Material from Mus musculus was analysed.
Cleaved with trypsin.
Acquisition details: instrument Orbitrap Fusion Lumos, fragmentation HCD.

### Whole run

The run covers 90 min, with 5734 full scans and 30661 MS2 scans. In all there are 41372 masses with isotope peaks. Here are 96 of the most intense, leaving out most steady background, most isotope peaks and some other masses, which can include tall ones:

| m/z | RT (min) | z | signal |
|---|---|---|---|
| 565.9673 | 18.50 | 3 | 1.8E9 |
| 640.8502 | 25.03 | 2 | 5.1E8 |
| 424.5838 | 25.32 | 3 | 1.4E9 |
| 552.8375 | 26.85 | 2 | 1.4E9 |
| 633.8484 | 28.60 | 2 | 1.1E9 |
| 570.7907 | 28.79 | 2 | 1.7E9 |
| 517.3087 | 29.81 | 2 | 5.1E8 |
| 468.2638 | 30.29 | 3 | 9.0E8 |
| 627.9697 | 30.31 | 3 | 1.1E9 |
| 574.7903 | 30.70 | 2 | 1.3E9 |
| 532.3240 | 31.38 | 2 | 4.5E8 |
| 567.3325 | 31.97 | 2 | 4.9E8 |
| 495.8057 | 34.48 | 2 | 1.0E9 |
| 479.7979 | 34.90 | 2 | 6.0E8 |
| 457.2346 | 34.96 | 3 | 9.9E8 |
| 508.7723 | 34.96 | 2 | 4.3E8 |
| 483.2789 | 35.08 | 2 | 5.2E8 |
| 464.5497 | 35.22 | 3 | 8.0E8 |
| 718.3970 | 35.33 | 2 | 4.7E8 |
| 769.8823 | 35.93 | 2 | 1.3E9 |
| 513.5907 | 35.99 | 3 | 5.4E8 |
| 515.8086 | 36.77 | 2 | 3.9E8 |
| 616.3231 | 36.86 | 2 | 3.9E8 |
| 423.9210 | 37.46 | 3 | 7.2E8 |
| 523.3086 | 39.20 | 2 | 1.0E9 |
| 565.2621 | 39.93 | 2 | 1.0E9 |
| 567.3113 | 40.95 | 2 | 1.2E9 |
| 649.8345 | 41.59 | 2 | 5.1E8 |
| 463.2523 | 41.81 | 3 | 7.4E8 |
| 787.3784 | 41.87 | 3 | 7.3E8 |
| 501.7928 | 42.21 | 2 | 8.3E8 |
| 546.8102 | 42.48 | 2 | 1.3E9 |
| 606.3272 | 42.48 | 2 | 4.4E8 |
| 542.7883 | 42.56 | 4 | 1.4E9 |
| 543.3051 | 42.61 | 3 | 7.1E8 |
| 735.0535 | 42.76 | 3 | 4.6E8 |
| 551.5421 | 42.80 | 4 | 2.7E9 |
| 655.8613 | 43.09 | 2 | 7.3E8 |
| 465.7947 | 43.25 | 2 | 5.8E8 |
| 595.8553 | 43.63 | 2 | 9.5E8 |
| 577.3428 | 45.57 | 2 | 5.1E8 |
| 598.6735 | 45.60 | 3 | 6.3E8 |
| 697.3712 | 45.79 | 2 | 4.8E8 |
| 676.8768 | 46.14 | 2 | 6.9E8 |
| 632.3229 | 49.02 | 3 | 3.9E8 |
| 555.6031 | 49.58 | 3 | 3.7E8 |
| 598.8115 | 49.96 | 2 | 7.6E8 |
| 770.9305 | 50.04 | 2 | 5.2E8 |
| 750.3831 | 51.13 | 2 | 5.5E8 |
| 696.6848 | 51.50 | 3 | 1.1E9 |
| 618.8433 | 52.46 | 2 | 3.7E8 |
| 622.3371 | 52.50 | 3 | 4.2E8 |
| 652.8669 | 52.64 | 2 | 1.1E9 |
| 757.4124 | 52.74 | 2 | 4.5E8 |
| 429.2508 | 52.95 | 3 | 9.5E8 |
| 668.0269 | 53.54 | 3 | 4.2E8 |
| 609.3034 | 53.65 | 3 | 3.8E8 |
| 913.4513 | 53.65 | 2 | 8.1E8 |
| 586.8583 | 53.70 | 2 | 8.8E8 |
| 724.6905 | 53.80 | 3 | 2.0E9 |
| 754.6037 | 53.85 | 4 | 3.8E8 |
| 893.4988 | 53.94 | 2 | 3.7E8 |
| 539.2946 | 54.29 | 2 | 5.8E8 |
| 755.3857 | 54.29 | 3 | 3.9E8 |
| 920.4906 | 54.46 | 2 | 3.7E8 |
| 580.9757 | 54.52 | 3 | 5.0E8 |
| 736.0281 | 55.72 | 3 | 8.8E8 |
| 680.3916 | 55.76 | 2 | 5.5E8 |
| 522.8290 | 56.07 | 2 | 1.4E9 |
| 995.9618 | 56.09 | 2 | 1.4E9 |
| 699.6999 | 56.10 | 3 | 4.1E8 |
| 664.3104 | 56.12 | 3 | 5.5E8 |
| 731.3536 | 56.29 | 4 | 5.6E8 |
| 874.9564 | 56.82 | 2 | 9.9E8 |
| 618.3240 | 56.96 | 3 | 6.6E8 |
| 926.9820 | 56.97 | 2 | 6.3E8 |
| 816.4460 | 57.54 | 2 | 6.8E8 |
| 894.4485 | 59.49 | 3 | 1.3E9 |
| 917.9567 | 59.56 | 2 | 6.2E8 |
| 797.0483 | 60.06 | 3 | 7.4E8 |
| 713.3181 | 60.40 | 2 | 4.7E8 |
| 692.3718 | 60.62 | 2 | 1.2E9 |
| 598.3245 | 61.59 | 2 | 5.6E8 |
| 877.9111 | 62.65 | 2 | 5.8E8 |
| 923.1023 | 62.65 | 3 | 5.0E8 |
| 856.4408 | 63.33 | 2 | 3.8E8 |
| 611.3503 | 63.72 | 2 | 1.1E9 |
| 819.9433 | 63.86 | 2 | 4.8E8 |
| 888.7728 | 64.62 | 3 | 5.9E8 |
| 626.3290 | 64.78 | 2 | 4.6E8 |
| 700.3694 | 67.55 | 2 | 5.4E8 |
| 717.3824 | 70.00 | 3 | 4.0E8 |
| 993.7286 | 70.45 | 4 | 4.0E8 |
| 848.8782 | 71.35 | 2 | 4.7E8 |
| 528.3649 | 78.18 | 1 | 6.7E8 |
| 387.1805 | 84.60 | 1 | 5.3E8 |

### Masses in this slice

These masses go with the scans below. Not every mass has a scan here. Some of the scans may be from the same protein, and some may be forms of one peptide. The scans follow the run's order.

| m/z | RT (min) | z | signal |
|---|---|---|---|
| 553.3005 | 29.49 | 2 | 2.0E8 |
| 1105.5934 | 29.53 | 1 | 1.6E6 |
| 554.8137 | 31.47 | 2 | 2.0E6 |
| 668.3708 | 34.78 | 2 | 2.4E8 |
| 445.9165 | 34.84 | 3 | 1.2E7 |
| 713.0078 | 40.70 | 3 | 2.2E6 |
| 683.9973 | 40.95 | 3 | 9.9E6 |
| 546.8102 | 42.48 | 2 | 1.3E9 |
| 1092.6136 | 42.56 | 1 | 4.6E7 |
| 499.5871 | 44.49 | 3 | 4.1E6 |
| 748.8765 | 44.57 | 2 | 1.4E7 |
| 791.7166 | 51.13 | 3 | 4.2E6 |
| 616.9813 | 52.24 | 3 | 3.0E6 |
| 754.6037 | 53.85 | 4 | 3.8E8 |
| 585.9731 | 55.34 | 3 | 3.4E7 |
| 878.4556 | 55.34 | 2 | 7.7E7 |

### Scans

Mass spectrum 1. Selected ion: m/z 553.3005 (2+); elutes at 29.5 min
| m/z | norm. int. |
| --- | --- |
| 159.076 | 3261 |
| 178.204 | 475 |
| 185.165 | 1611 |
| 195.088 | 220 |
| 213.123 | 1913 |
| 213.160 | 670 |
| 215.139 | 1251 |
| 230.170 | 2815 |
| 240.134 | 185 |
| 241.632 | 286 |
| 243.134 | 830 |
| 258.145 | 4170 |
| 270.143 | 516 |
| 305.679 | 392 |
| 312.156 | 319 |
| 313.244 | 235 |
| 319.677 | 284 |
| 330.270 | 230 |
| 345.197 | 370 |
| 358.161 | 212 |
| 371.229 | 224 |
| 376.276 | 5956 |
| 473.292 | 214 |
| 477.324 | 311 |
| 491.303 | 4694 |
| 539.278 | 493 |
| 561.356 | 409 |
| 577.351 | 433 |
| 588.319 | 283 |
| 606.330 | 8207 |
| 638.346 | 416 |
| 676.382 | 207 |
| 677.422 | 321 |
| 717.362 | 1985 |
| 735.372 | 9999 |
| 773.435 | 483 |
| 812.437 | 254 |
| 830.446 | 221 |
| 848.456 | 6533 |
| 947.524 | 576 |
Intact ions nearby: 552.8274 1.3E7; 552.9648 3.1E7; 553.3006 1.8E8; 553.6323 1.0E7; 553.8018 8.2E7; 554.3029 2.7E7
Suggested sequence: SAVLEDDK(+229.16), probability 0.99
From: Long-chain-fatty-acid--CoA ligase 1 (Acsl1, P41216)
Labelled peaks: 159.076 -> b2; 185.165 -> internal VL-CO; 213.160 -> internal VL; 215.139 -> internal LE-CO; 230.170 -> intact tag; 240.134 -> b3-H2O; 243.134 -> internal LE; 258.145 -> b3; 358.161 -> internal LED; 371.229 -> b4; 376.276 -> y1; 473.292 -> y2-H2O; 491.303 -> y2; 588.319 -> y3-H2O; 606.330 -> y3; 717.362 -> y4-H2O; 735.372 -> y4; 830.446 -> y5-H2O; 848.456 -> y5; 947.524 -> y6

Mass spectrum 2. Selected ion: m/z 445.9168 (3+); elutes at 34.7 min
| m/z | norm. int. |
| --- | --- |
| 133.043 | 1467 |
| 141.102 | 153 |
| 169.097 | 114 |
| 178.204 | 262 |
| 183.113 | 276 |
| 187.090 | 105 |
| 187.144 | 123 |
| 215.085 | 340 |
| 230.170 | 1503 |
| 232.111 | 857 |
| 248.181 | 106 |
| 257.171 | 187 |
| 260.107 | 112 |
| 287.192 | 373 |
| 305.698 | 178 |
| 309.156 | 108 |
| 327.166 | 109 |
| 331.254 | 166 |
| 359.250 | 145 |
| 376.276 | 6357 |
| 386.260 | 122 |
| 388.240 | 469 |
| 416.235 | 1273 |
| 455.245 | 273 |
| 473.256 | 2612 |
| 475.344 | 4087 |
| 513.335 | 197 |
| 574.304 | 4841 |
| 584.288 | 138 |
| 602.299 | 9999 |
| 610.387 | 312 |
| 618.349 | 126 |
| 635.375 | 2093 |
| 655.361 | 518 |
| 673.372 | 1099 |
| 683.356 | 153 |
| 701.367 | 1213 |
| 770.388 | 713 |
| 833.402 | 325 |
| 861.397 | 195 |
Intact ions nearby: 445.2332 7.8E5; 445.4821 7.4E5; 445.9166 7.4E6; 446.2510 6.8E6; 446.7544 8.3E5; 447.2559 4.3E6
Suggested sequence: (+229.16)-GEGEVC(+57.02)VK(+229.16), probability 0.99
From: Long-chain-fatty-acid--CoA ligase 1 (Acsl1, P41216)
Labelled peaks: 133.043 -> imm. C(cam); 230.170 -> intact tag; 232.111 -> internal VC(+57.02)-CO; 260.107 -> internal VC(+57.02); 287.192 -> b1; 359.250 -> y1-NH3; 376.276 -> y1; 388.240 -> a2; 416.235 -> b2; 455.245 -> b3-H2O; 473.256 -> b3; 475.344 -> y2; 574.304 -> a4; 584.288 -> b4-H2O; 602.299 -> b4; 618.349 -> y3-NH3; 635.375 -> y3; 673.372 -> a5; 683.356 -> b5-H2O; 701.367 -> b5; 833.402 -> a6; 861.397 -> b6

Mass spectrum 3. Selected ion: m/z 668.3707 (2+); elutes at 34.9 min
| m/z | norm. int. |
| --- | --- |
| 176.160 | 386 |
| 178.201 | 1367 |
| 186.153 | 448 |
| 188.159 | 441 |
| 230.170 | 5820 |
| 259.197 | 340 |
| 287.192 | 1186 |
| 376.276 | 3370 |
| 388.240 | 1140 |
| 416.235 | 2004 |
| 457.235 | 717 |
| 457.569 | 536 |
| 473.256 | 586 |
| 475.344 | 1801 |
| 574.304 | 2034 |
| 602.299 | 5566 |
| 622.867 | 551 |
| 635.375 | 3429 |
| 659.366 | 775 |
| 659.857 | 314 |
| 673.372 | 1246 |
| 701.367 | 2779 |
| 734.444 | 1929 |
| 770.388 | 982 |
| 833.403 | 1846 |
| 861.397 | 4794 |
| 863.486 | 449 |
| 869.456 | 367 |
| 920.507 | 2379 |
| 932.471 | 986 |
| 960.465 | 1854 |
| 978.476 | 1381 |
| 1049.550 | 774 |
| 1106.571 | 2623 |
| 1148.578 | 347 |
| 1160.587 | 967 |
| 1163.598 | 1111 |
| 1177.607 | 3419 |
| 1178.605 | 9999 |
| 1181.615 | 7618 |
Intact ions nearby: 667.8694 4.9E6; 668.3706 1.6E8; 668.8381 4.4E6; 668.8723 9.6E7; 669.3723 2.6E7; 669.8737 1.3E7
Same neutral mass as scan 2, at another charge and at about the same time. The peaks in common include scan 2's b2, b3, b4, b5, b6, y1, y2 and y3.
Suggested sequence: (+229.16)-GEGEVC(+57.02)VK(+229.16), probability 0.99
From: Long-chain-fatty-acid--CoA ligase 1 (Acsl1, P41216)
Labelled peaks: 230.170 -> intact tag; 259.197 -> a1; 287.192 -> b1; 376.276 -> y1; 388.240 -> a2; 416.235 -> b2; 473.256 -> b3; 475.344 -> y2; 574.304 -> a4; 602.299 -> b4; 635.375 -> y3; 659.366 -> parent-H2O++; 659.857 -> parent-NH3++; 673.372 -> a5; 701.367 -> b5; 734.444 -> y4; 833.403 -> a6; 861.397 -> b6; 863.486 -> y5; 920.507 -> y6; 932.471 -> a7; 960.465 -> b7; 1049.550 -> y7

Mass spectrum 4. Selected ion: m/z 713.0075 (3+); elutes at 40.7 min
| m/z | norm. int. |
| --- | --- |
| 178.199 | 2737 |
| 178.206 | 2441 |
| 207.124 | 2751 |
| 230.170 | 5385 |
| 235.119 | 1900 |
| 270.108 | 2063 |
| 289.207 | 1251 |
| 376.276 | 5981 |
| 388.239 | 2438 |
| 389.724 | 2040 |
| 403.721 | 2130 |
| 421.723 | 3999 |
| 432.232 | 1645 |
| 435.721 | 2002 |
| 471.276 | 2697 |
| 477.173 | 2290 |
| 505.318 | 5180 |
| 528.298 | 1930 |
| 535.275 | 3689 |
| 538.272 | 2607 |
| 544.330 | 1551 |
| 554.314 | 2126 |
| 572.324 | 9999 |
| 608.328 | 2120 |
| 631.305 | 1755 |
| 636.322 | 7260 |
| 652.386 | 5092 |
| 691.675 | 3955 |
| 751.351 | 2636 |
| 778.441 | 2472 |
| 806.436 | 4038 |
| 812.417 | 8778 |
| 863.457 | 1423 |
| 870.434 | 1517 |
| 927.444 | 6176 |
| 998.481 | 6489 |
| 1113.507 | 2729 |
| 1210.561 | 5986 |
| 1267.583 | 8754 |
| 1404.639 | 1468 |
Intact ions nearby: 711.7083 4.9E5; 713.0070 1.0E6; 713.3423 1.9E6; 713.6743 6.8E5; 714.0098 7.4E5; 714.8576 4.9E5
Suggested sequence: (+229.16)-SAM(+15.99)TPHGPDADC(+57.02)FEK(+229.16), probability 0.99
From: Homogentisate 1,2-dioxygenase (Hgd, O09173)
Labelled peaks: 207.124 -> internal PH-CO; 230.170 -> intact tag; 235.119 -> internal PH; 270.108 -> internal GPD; 289.207 -> a1; 376.276 -> y1; 388.239 -> b2; 435.721 -> b6++; 471.276 -> b3-CH4SO; 505.318 -> y2; 535.275 -> b3; 572.324 -> b4-CH4SO; 608.328 -> a4; 636.322 -> b4; 652.386 -> y3; 691.675 -> parent-CH4SO+++; 751.351 -> y11++; 806.436 -> b6-CH4SO; 812.417 -> y4; 863.457 -> b7-CH4SO; 870.434 -> b6; 998.481 -> y6; 1113.507 -> y7; 1210.561 -> b10; 1267.583 -> y9; 1404.639 -> y10

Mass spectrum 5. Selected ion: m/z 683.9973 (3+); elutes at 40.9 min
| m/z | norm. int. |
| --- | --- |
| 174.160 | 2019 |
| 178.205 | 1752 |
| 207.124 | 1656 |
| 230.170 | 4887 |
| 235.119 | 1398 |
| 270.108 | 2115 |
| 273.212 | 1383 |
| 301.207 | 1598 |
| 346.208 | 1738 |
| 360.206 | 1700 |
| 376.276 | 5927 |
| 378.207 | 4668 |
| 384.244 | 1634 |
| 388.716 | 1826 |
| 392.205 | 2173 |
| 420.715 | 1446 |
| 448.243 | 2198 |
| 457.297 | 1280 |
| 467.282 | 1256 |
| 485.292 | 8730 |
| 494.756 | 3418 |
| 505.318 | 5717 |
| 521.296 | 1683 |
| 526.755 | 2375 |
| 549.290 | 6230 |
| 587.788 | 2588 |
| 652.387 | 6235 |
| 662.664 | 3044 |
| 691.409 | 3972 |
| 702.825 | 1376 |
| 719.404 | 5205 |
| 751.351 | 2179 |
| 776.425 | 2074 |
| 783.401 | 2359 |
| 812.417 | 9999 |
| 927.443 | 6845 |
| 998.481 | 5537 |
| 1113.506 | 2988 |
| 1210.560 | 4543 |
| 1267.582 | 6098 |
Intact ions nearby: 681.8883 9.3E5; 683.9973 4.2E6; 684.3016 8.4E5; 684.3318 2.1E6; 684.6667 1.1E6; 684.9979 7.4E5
Against scan 4, the neutral mass is about 87.03 Da lighter. The peaks in common include that scan's y1, y2, y3, y4, y6, y7, y9 and y11++. Moved by the same mass, divided by the ion's charge: that scan's b2 to 301.207 (b1 here), b3 to 448.243 (b2 here), b4 to 549.290 (b3 here), b6 to 783.401 (b5 here), b6++ to 392.205 (b5++ here).
Suggested sequence: (+229.16)-AM(+15.99)TPHGPDADC(+57.02)FEK(+229.16), probability 0.99
From: Homogentisate 1,2-dioxygenase (Hgd, O09173)
Labelled peaks: 207.124 -> internal PH-CO; 230.170 -> intact tag; 235.119 -> internal PH; 270.108 -> internal GPD; 273.212 -> a1; 301.207 -> b1; 376.276 -> y1; 384.244 -> b2-CH4SO; 392.205 -> b5++; 420.715 -> b6++; 448.243 -> b2; 485.292 -> b3-CH4SO; 505.318 -> y2; 521.296 -> a3; 526.755 -> b8++; 549.290 -> b3; 652.387 -> y3; 662.664 -> parent-CH4SO+++; 702.825 -> y10++; 719.404 -> b5-CH4SO; 751.351 -> y11++; 776.425 -> b6-CH4SO; 783.401 -> b5; 812.417 -> y4; 927.443 -> y5; 998.481 -> y6; 1113.506 -> y7; 1210.560 -> y8; 1267.582 -> y9

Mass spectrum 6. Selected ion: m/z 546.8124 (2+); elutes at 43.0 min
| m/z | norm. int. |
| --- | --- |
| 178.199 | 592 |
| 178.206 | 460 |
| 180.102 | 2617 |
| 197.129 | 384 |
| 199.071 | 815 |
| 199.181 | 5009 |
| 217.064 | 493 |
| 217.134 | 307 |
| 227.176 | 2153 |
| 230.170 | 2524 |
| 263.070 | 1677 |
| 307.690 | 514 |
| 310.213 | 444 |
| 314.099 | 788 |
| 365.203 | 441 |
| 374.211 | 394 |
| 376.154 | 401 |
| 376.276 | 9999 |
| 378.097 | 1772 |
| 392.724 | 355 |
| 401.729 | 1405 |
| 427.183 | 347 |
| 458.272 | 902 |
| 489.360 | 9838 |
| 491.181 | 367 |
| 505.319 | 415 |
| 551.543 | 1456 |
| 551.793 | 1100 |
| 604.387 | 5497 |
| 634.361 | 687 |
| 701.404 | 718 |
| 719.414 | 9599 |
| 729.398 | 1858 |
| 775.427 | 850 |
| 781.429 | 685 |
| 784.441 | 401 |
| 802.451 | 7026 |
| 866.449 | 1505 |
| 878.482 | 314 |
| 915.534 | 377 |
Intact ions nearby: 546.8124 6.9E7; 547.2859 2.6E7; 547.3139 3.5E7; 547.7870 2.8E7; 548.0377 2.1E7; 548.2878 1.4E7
Suggested sequence: LLM(+15.99)DDLK(+229.16), probability 0.99
From: Long-chain-fatty-acid--CoA ligase 1 (Acsl1, P41216)
Labelled peaks: 199.181 -> a2; 227.176 -> b2; 230.170 -> intact tag; 263.070 -> internal M(+15.99)D; 310.213 -> b3-CH4SO; 374.211 -> b3; 376.154 -> internal LM(+15.99)D; 376.276 -> y1; 378.097 -> internal M(+15.99)DD; 489.360 -> y2; 491.181 -> internal LM(+15.99)DD; 604.387 -> y3; 701.404 -> y4-H2O; 719.414 -> y4; 802.451 -> y5-CH4SO; 866.449 -> y5; 915.534 -> y6-CH4SO

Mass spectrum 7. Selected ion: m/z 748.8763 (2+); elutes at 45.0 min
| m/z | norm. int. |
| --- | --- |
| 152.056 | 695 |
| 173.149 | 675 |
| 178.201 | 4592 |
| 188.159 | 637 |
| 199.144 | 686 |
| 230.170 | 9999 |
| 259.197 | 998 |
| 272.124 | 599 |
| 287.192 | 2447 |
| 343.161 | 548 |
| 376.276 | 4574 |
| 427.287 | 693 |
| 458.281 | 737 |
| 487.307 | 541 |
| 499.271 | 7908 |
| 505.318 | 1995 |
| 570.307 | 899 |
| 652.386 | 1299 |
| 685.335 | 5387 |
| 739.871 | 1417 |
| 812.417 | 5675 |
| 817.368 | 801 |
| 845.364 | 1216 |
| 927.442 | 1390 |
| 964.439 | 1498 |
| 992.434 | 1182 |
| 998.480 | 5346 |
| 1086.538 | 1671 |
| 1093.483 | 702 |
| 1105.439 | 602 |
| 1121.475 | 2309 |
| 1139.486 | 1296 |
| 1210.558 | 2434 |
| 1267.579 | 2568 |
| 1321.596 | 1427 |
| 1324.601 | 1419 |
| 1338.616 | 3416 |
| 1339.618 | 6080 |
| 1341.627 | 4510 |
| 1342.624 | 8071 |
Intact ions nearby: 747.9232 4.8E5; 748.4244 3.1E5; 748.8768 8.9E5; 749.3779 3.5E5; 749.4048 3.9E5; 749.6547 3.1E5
Relative to scan 5, this peptide measures about 553.23 Da lighter. Shared peaks include scan 5's y1, y2, y3, y4, y5, y6 and y8.
Suggested sequence: (+229.16)-GPDADC(+57.02)FEK(+229.16), probability 0.99
From: Homogentisate 1,2-dioxygenase (Hgd, O09173)
Labelled peaks: 230.170 -> intact tag; 259.197 -> a1; 287.192 -> b1; 376.276 -> y1; 487.307 -> y2-H2O; 499.271 -> b3; 505.318 -> y2; 570.307 -> b4; 652.386 -> y3; 685.335 -> b5; 739.871 -> parent-H2O++; 812.417 -> y4; 817.368 -> a6; 845.364 -> b6; 927.442 -> y5; 964.439 -> a7; 992.434 -> b7; 998.480 -> y6; 1093.483 -> a8; 1121.475 -> b8; 1210.558 -> y8

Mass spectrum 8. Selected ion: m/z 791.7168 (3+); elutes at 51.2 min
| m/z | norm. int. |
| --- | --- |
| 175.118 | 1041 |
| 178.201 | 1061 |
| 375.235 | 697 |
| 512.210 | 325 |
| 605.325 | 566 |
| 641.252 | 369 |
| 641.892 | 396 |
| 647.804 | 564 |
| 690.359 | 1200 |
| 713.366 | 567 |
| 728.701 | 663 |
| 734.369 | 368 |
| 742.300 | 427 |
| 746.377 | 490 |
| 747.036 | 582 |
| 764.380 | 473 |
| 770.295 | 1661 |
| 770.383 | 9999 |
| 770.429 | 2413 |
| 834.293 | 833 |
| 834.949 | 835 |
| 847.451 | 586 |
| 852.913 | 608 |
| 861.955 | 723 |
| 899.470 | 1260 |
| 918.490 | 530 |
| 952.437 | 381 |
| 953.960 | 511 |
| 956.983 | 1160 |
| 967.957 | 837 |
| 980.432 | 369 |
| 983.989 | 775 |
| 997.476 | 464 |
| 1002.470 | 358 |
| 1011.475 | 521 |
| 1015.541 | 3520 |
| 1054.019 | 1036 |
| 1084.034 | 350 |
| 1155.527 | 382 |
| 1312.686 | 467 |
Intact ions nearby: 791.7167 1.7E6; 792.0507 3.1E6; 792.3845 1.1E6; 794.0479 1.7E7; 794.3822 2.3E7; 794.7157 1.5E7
Suggested sequence: (+42.01)-M(+15.99)DRDEEPLSARPALETESLR, probability 0.99
From: Selenoprotein S (Selenos, Q9BCZ4)
Labelled peaks: 175.118 -> y1; 375.235 -> y3; 512.210 -> b4-CH4SO; 605.325 -> y5; 641.252 -> b5-CH4SO; 690.359 -> y18+++; 728.701 -> y19+++; 734.369 -> y6; 770.295 -> b6-CH4SO; 770.383 -> parent-CH4SO+++; 770.429 -> y14++; 834.293 -> b6; 834.949 -> y15++; 847.451 -> y7; 899.470 -> y16++; 918.490 -> y8; 956.983 -> y17++; 980.432 -> b8-CH4SO; 1015.541 -> y9; 1084.034 -> y19-NH3++; 1312.686 -> y12-NH3

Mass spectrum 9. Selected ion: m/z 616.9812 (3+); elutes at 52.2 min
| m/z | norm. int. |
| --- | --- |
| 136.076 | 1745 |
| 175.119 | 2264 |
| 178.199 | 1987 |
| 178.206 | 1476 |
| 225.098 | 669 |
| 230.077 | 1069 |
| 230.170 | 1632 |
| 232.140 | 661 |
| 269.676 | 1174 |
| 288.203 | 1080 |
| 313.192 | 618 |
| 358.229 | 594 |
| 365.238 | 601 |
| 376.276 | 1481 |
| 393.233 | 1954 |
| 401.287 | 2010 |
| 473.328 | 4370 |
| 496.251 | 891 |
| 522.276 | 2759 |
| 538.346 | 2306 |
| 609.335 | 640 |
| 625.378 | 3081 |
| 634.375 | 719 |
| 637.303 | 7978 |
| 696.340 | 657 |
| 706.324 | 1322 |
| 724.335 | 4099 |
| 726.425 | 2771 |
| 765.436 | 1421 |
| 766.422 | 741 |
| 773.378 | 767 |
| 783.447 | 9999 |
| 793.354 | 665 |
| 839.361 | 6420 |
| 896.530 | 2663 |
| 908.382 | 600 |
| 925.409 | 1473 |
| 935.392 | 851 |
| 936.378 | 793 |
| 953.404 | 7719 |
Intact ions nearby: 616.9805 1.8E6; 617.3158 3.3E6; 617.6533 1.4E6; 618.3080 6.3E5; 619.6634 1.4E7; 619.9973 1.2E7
Suggested sequence: (+229.16)-YEDSN(+0.98)NLGTSHLLR, probability 0.75 / (+229.16)-YEDSNN(+0.98)LGTSHLLR, probability 0.20
From: Cytochrome b-c1 complex subunit 2, mitochondrial (Uqcrc2, Q9DB77)
Labelled peaks, assuming the first: 136.076 -> imm. Y; 175.119 -> y1; 225.098 -> internal SH; 230.077 -> internal N(+0.98)N; 230.170 -> intact tag; 269.676 -> y4++; 288.203 -> y2; 313.192 -> y5++; 365.238 -> a1; 393.233 -> b1; 401.287 -> y3; 522.276 -> b2; 538.346 -> y4; 625.378 -> y5; 637.303 -> b3; 696.340 -> a4; 706.324 -> b4-H2O; 724.335 -> b4; 726.425 -> y6; 765.436 -> y7-H2O; 766.422 -> y7-NH3; 783.447 -> y7; 839.361 -> b5; 896.530 -> y8; 925.409 -> a6; 935.392 -> b6-H2O; 936.378 -> b6-NH3; 953.404 -> b6

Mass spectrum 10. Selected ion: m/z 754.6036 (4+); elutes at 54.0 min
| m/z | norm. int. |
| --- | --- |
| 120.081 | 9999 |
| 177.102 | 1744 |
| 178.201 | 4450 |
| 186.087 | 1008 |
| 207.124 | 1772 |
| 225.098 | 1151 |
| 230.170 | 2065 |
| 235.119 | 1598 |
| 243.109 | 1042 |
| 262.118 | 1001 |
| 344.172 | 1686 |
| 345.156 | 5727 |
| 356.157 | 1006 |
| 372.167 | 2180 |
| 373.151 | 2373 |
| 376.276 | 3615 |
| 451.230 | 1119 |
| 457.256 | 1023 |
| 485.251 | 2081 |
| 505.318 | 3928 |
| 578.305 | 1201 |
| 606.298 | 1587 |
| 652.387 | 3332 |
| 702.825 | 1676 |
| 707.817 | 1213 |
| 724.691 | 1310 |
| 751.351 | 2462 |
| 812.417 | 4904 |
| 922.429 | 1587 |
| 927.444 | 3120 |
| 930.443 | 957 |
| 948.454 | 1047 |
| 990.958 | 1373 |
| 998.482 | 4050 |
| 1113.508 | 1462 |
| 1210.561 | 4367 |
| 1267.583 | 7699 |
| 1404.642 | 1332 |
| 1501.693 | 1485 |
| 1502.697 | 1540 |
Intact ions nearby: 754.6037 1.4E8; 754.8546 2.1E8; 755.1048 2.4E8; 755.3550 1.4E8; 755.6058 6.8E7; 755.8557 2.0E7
Relative to scan 4, the neutral mass is about 878.38 Da heavier. The peaks in common include that scan's y2, y3, y4, y6, y7, y9, y10 and y11++.
Suggested sequence: QGGFLP(+15.99)GGGSLHSAMTPHGPDADC(+57.02)FEK(+229.16), probability 0.50 / QGGFLPGGGSLHSAM(+15.99)TPHGPDADC(+57.02)FEK(+229.16), probability 0.40
From: Homogentisate 1,2-dioxygenase (Hgd, O09173)
Labelled peaks, assuming the first: 120.081 -> imm. F; 186.087 -> b2; 207.124 -> internal PH-CO; 225.098 -> b3-H2O; 230.170 -> intact tag; 235.119 -> internal PH; 243.109 -> b3; 262.118 -> internal GGF; 372.167 -> b4-H2O; 373.151 -> b4-NH3; 376.276 -> y1; 485.251 -> b5-H2O; 505.318 -> y2; 606.298 -> b13++; 652.387 -> y3; 702.825 -> y10++; 751.351 -> y11++; 812.417 -> y4; 927.444 -> y5; 998.482 -> y6; 1113.508 -> y7; 1210.561 -> y8; 1267.583 -> y9; 1404.642 -> y10; 1501.693 -> y11; 1502.697 -> y11 iso1

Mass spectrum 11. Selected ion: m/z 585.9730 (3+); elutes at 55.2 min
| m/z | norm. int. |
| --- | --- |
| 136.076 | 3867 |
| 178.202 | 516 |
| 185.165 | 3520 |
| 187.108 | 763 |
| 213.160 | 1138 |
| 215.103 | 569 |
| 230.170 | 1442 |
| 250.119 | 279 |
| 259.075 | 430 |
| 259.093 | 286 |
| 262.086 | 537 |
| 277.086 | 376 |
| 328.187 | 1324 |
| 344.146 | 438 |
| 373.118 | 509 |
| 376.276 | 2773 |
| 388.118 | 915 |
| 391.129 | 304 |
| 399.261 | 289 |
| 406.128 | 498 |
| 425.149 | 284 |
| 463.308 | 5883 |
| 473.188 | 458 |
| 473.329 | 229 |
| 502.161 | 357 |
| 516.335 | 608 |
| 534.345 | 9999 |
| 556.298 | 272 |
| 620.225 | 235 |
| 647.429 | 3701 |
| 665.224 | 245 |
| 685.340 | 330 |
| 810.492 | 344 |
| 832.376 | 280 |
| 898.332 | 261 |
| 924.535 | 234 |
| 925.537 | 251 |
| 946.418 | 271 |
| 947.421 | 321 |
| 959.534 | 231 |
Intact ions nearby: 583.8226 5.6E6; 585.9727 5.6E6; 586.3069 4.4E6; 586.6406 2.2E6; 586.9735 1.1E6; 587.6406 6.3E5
Suggested sequence: LVDVEEM(+15.99)NYLASK(+229.16), probability 0.99
From: Long-chain-fatty-acid--CoA ligase 1 (Acsl1, P41216)
Labelled peaks: 136.076 -> imm. Y; 185.165 -> a2; 187.108 -> internal VD-CO; 213.160 -> b2; 215.103 -> internal VD; 230.170 -> intact tag; 259.075 -> internal EM(+15.99)-H2O; 259.093 -> internal EE; 262.086 -> internal M(+15.99)N; 277.086 -> internal EM(+15.99); 328.187 -> b3; 344.146 -> internal DVE; 373.118 -> internal EM(+15.99)N-H2O; 376.276 -> y1; 388.118 -> internal EEM(+15.99)-H2O; 391.129 -> internal EM(+15.99)N; 406.128 -> internal EEM(+15.99); 425.149 -> internal M(+15.99)NY; 463.308 -> y2; 473.188 -> internal DVEE; 516.335 -> y3-H2O; 534.345 -> y3; 556.298 -> b5; 647.429 -> y4; 685.340 -> b6; 810.492 -> y5; 832.376 -> b7; 924.535 -> y6; 925.537 -> y6 iso1; 946.418 -> b8; 947.421 -> b8 iso1

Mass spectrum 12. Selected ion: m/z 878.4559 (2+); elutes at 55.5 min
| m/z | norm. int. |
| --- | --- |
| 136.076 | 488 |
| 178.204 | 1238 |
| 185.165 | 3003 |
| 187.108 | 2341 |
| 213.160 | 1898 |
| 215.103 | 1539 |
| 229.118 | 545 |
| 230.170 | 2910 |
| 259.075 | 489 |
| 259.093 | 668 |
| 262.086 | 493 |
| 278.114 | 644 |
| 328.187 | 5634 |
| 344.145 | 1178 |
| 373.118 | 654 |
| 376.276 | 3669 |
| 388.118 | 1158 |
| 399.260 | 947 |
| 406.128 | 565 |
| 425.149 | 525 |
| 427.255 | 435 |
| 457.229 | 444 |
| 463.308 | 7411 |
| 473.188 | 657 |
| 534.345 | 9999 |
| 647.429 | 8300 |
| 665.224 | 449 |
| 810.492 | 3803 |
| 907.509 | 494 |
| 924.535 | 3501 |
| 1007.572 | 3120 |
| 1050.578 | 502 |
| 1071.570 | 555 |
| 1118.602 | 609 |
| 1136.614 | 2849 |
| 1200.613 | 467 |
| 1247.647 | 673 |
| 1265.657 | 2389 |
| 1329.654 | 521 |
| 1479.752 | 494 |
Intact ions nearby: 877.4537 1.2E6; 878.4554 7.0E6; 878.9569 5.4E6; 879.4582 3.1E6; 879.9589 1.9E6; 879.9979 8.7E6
The same neutral mass as scan 11, in a different charge state and at about the same time. The peaks in common include that scan's b2, b3, y1, y2, y3, y4, y5 and y6.
Suggested sequence: LVDVEEM(+15.99)NYLASK(+229.16), probability 0.99
From: Long-chain-fatty-acid--CoA ligase 1 (Acsl1, P41216)
Labelled peaks: 136.076 -> imm. Y; 185.165 -> a2; 187.108 -> internal VD-CO; 213.160 -> b2; 215.103 -> internal VD; 229.118 -> internal VE; 230.170 -> intact tag; 259.093 -> internal EE; 262.086 -> internal M(+15.99)N; 278.114 -> internal NY; 328.187 -> b3; 344.145 -> internal DVE; 376.276 -> y1; 388.118 -> internal EEM(+15.99)-H2O; 399.260 -> a4; 406.128 -> internal EEM(+15.99); 425.149 -> internal M(+15.99)NY; 427.255 -> b4; 463.308 -> y2; 473.188 -> internal DVEE; 534.345 -> y3; 647.429 -> y4; 810.492 -> y5; 907.509 -> y6-NH3; 924.535 -> y6; 1007.572 -> y7-CH4SO; 1071.570 -> y7; 1136.614 -> y8-CH4SO; 1200.613 -> y8; 1265.657 -> y9-CH4SO; 1329.654 -> y9; 1479.752 -> y11-CH4SO

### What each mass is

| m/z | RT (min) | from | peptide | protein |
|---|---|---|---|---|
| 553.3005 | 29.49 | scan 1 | SAVLEDDK(+229.16) | Acsl1 |
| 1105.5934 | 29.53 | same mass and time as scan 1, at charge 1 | SAVLEDDK(+229.16) | Acsl1 |
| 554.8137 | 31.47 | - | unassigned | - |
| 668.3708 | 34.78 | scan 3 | (+229.16)-GEGEVC(+57.02)VK(+229.16) | Acsl1 |
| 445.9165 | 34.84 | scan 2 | (+229.16)-GEGEVC(+57.02)VK(+229.16) | Acsl1 |
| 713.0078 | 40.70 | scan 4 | (+229.16)-SAM(+15.99)TPHGPDADC(+57.02)FEK(+229.16) | Hgd |
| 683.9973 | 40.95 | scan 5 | (+229.16)-AM(+15.99)TPHGPDADC(+57.02)FEK(+229.16) | Hgd |
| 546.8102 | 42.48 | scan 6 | LLM(+15.99)DDLK(+229.16) | Acsl1 |
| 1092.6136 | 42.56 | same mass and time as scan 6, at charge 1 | LLM(+15.99)DDLK(+229.16) | Acsl1 |
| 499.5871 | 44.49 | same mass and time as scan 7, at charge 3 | (+229.16)-GPDADC(+57.02)FEK(+229.16) | Hgd |
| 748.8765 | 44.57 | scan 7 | (+229.16)-GPDADC(+57.02)FEK(+229.16) | Hgd |
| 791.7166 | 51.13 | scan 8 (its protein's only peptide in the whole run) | (+42.01)-M(+15.99)DRDEEPLSARPALETESLR | Selenos (rests on one peptide) |
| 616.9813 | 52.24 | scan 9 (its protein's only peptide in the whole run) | (+229.16)-YEDSN(+0.98)NLGTSHLLR (site uncertain) | Uqcrc2 (rests on one peptide) |
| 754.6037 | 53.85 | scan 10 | QGGFLP(+15.99)GGGSLHSAMTPHGPDADC(+57.02)FEK(+229.16) (site uncertain) | Hgd |
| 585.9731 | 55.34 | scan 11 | LVDVEEM(+15.99)NYLASK(+229.16) | Acsl1 |
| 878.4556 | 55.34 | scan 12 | LVDVEEM(+15.99)NYLASK(+229.16) | Acsl1 |

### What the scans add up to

- Scans 1, 2, 3, 6, 11 and 12: 4 peptides of Long-chain-fatty-acid--CoA ligase 1 (Acsl1, P41216). These scans cover residues 74-81, 351-357 and 492-512 of its 699 residues.
- Scans 4, 5, 7 and 10: 4 peptides of Homogentisate 1,2-dioxygenase (Hgd, O09173). These scans cover residues 354-380 of its 445 residues.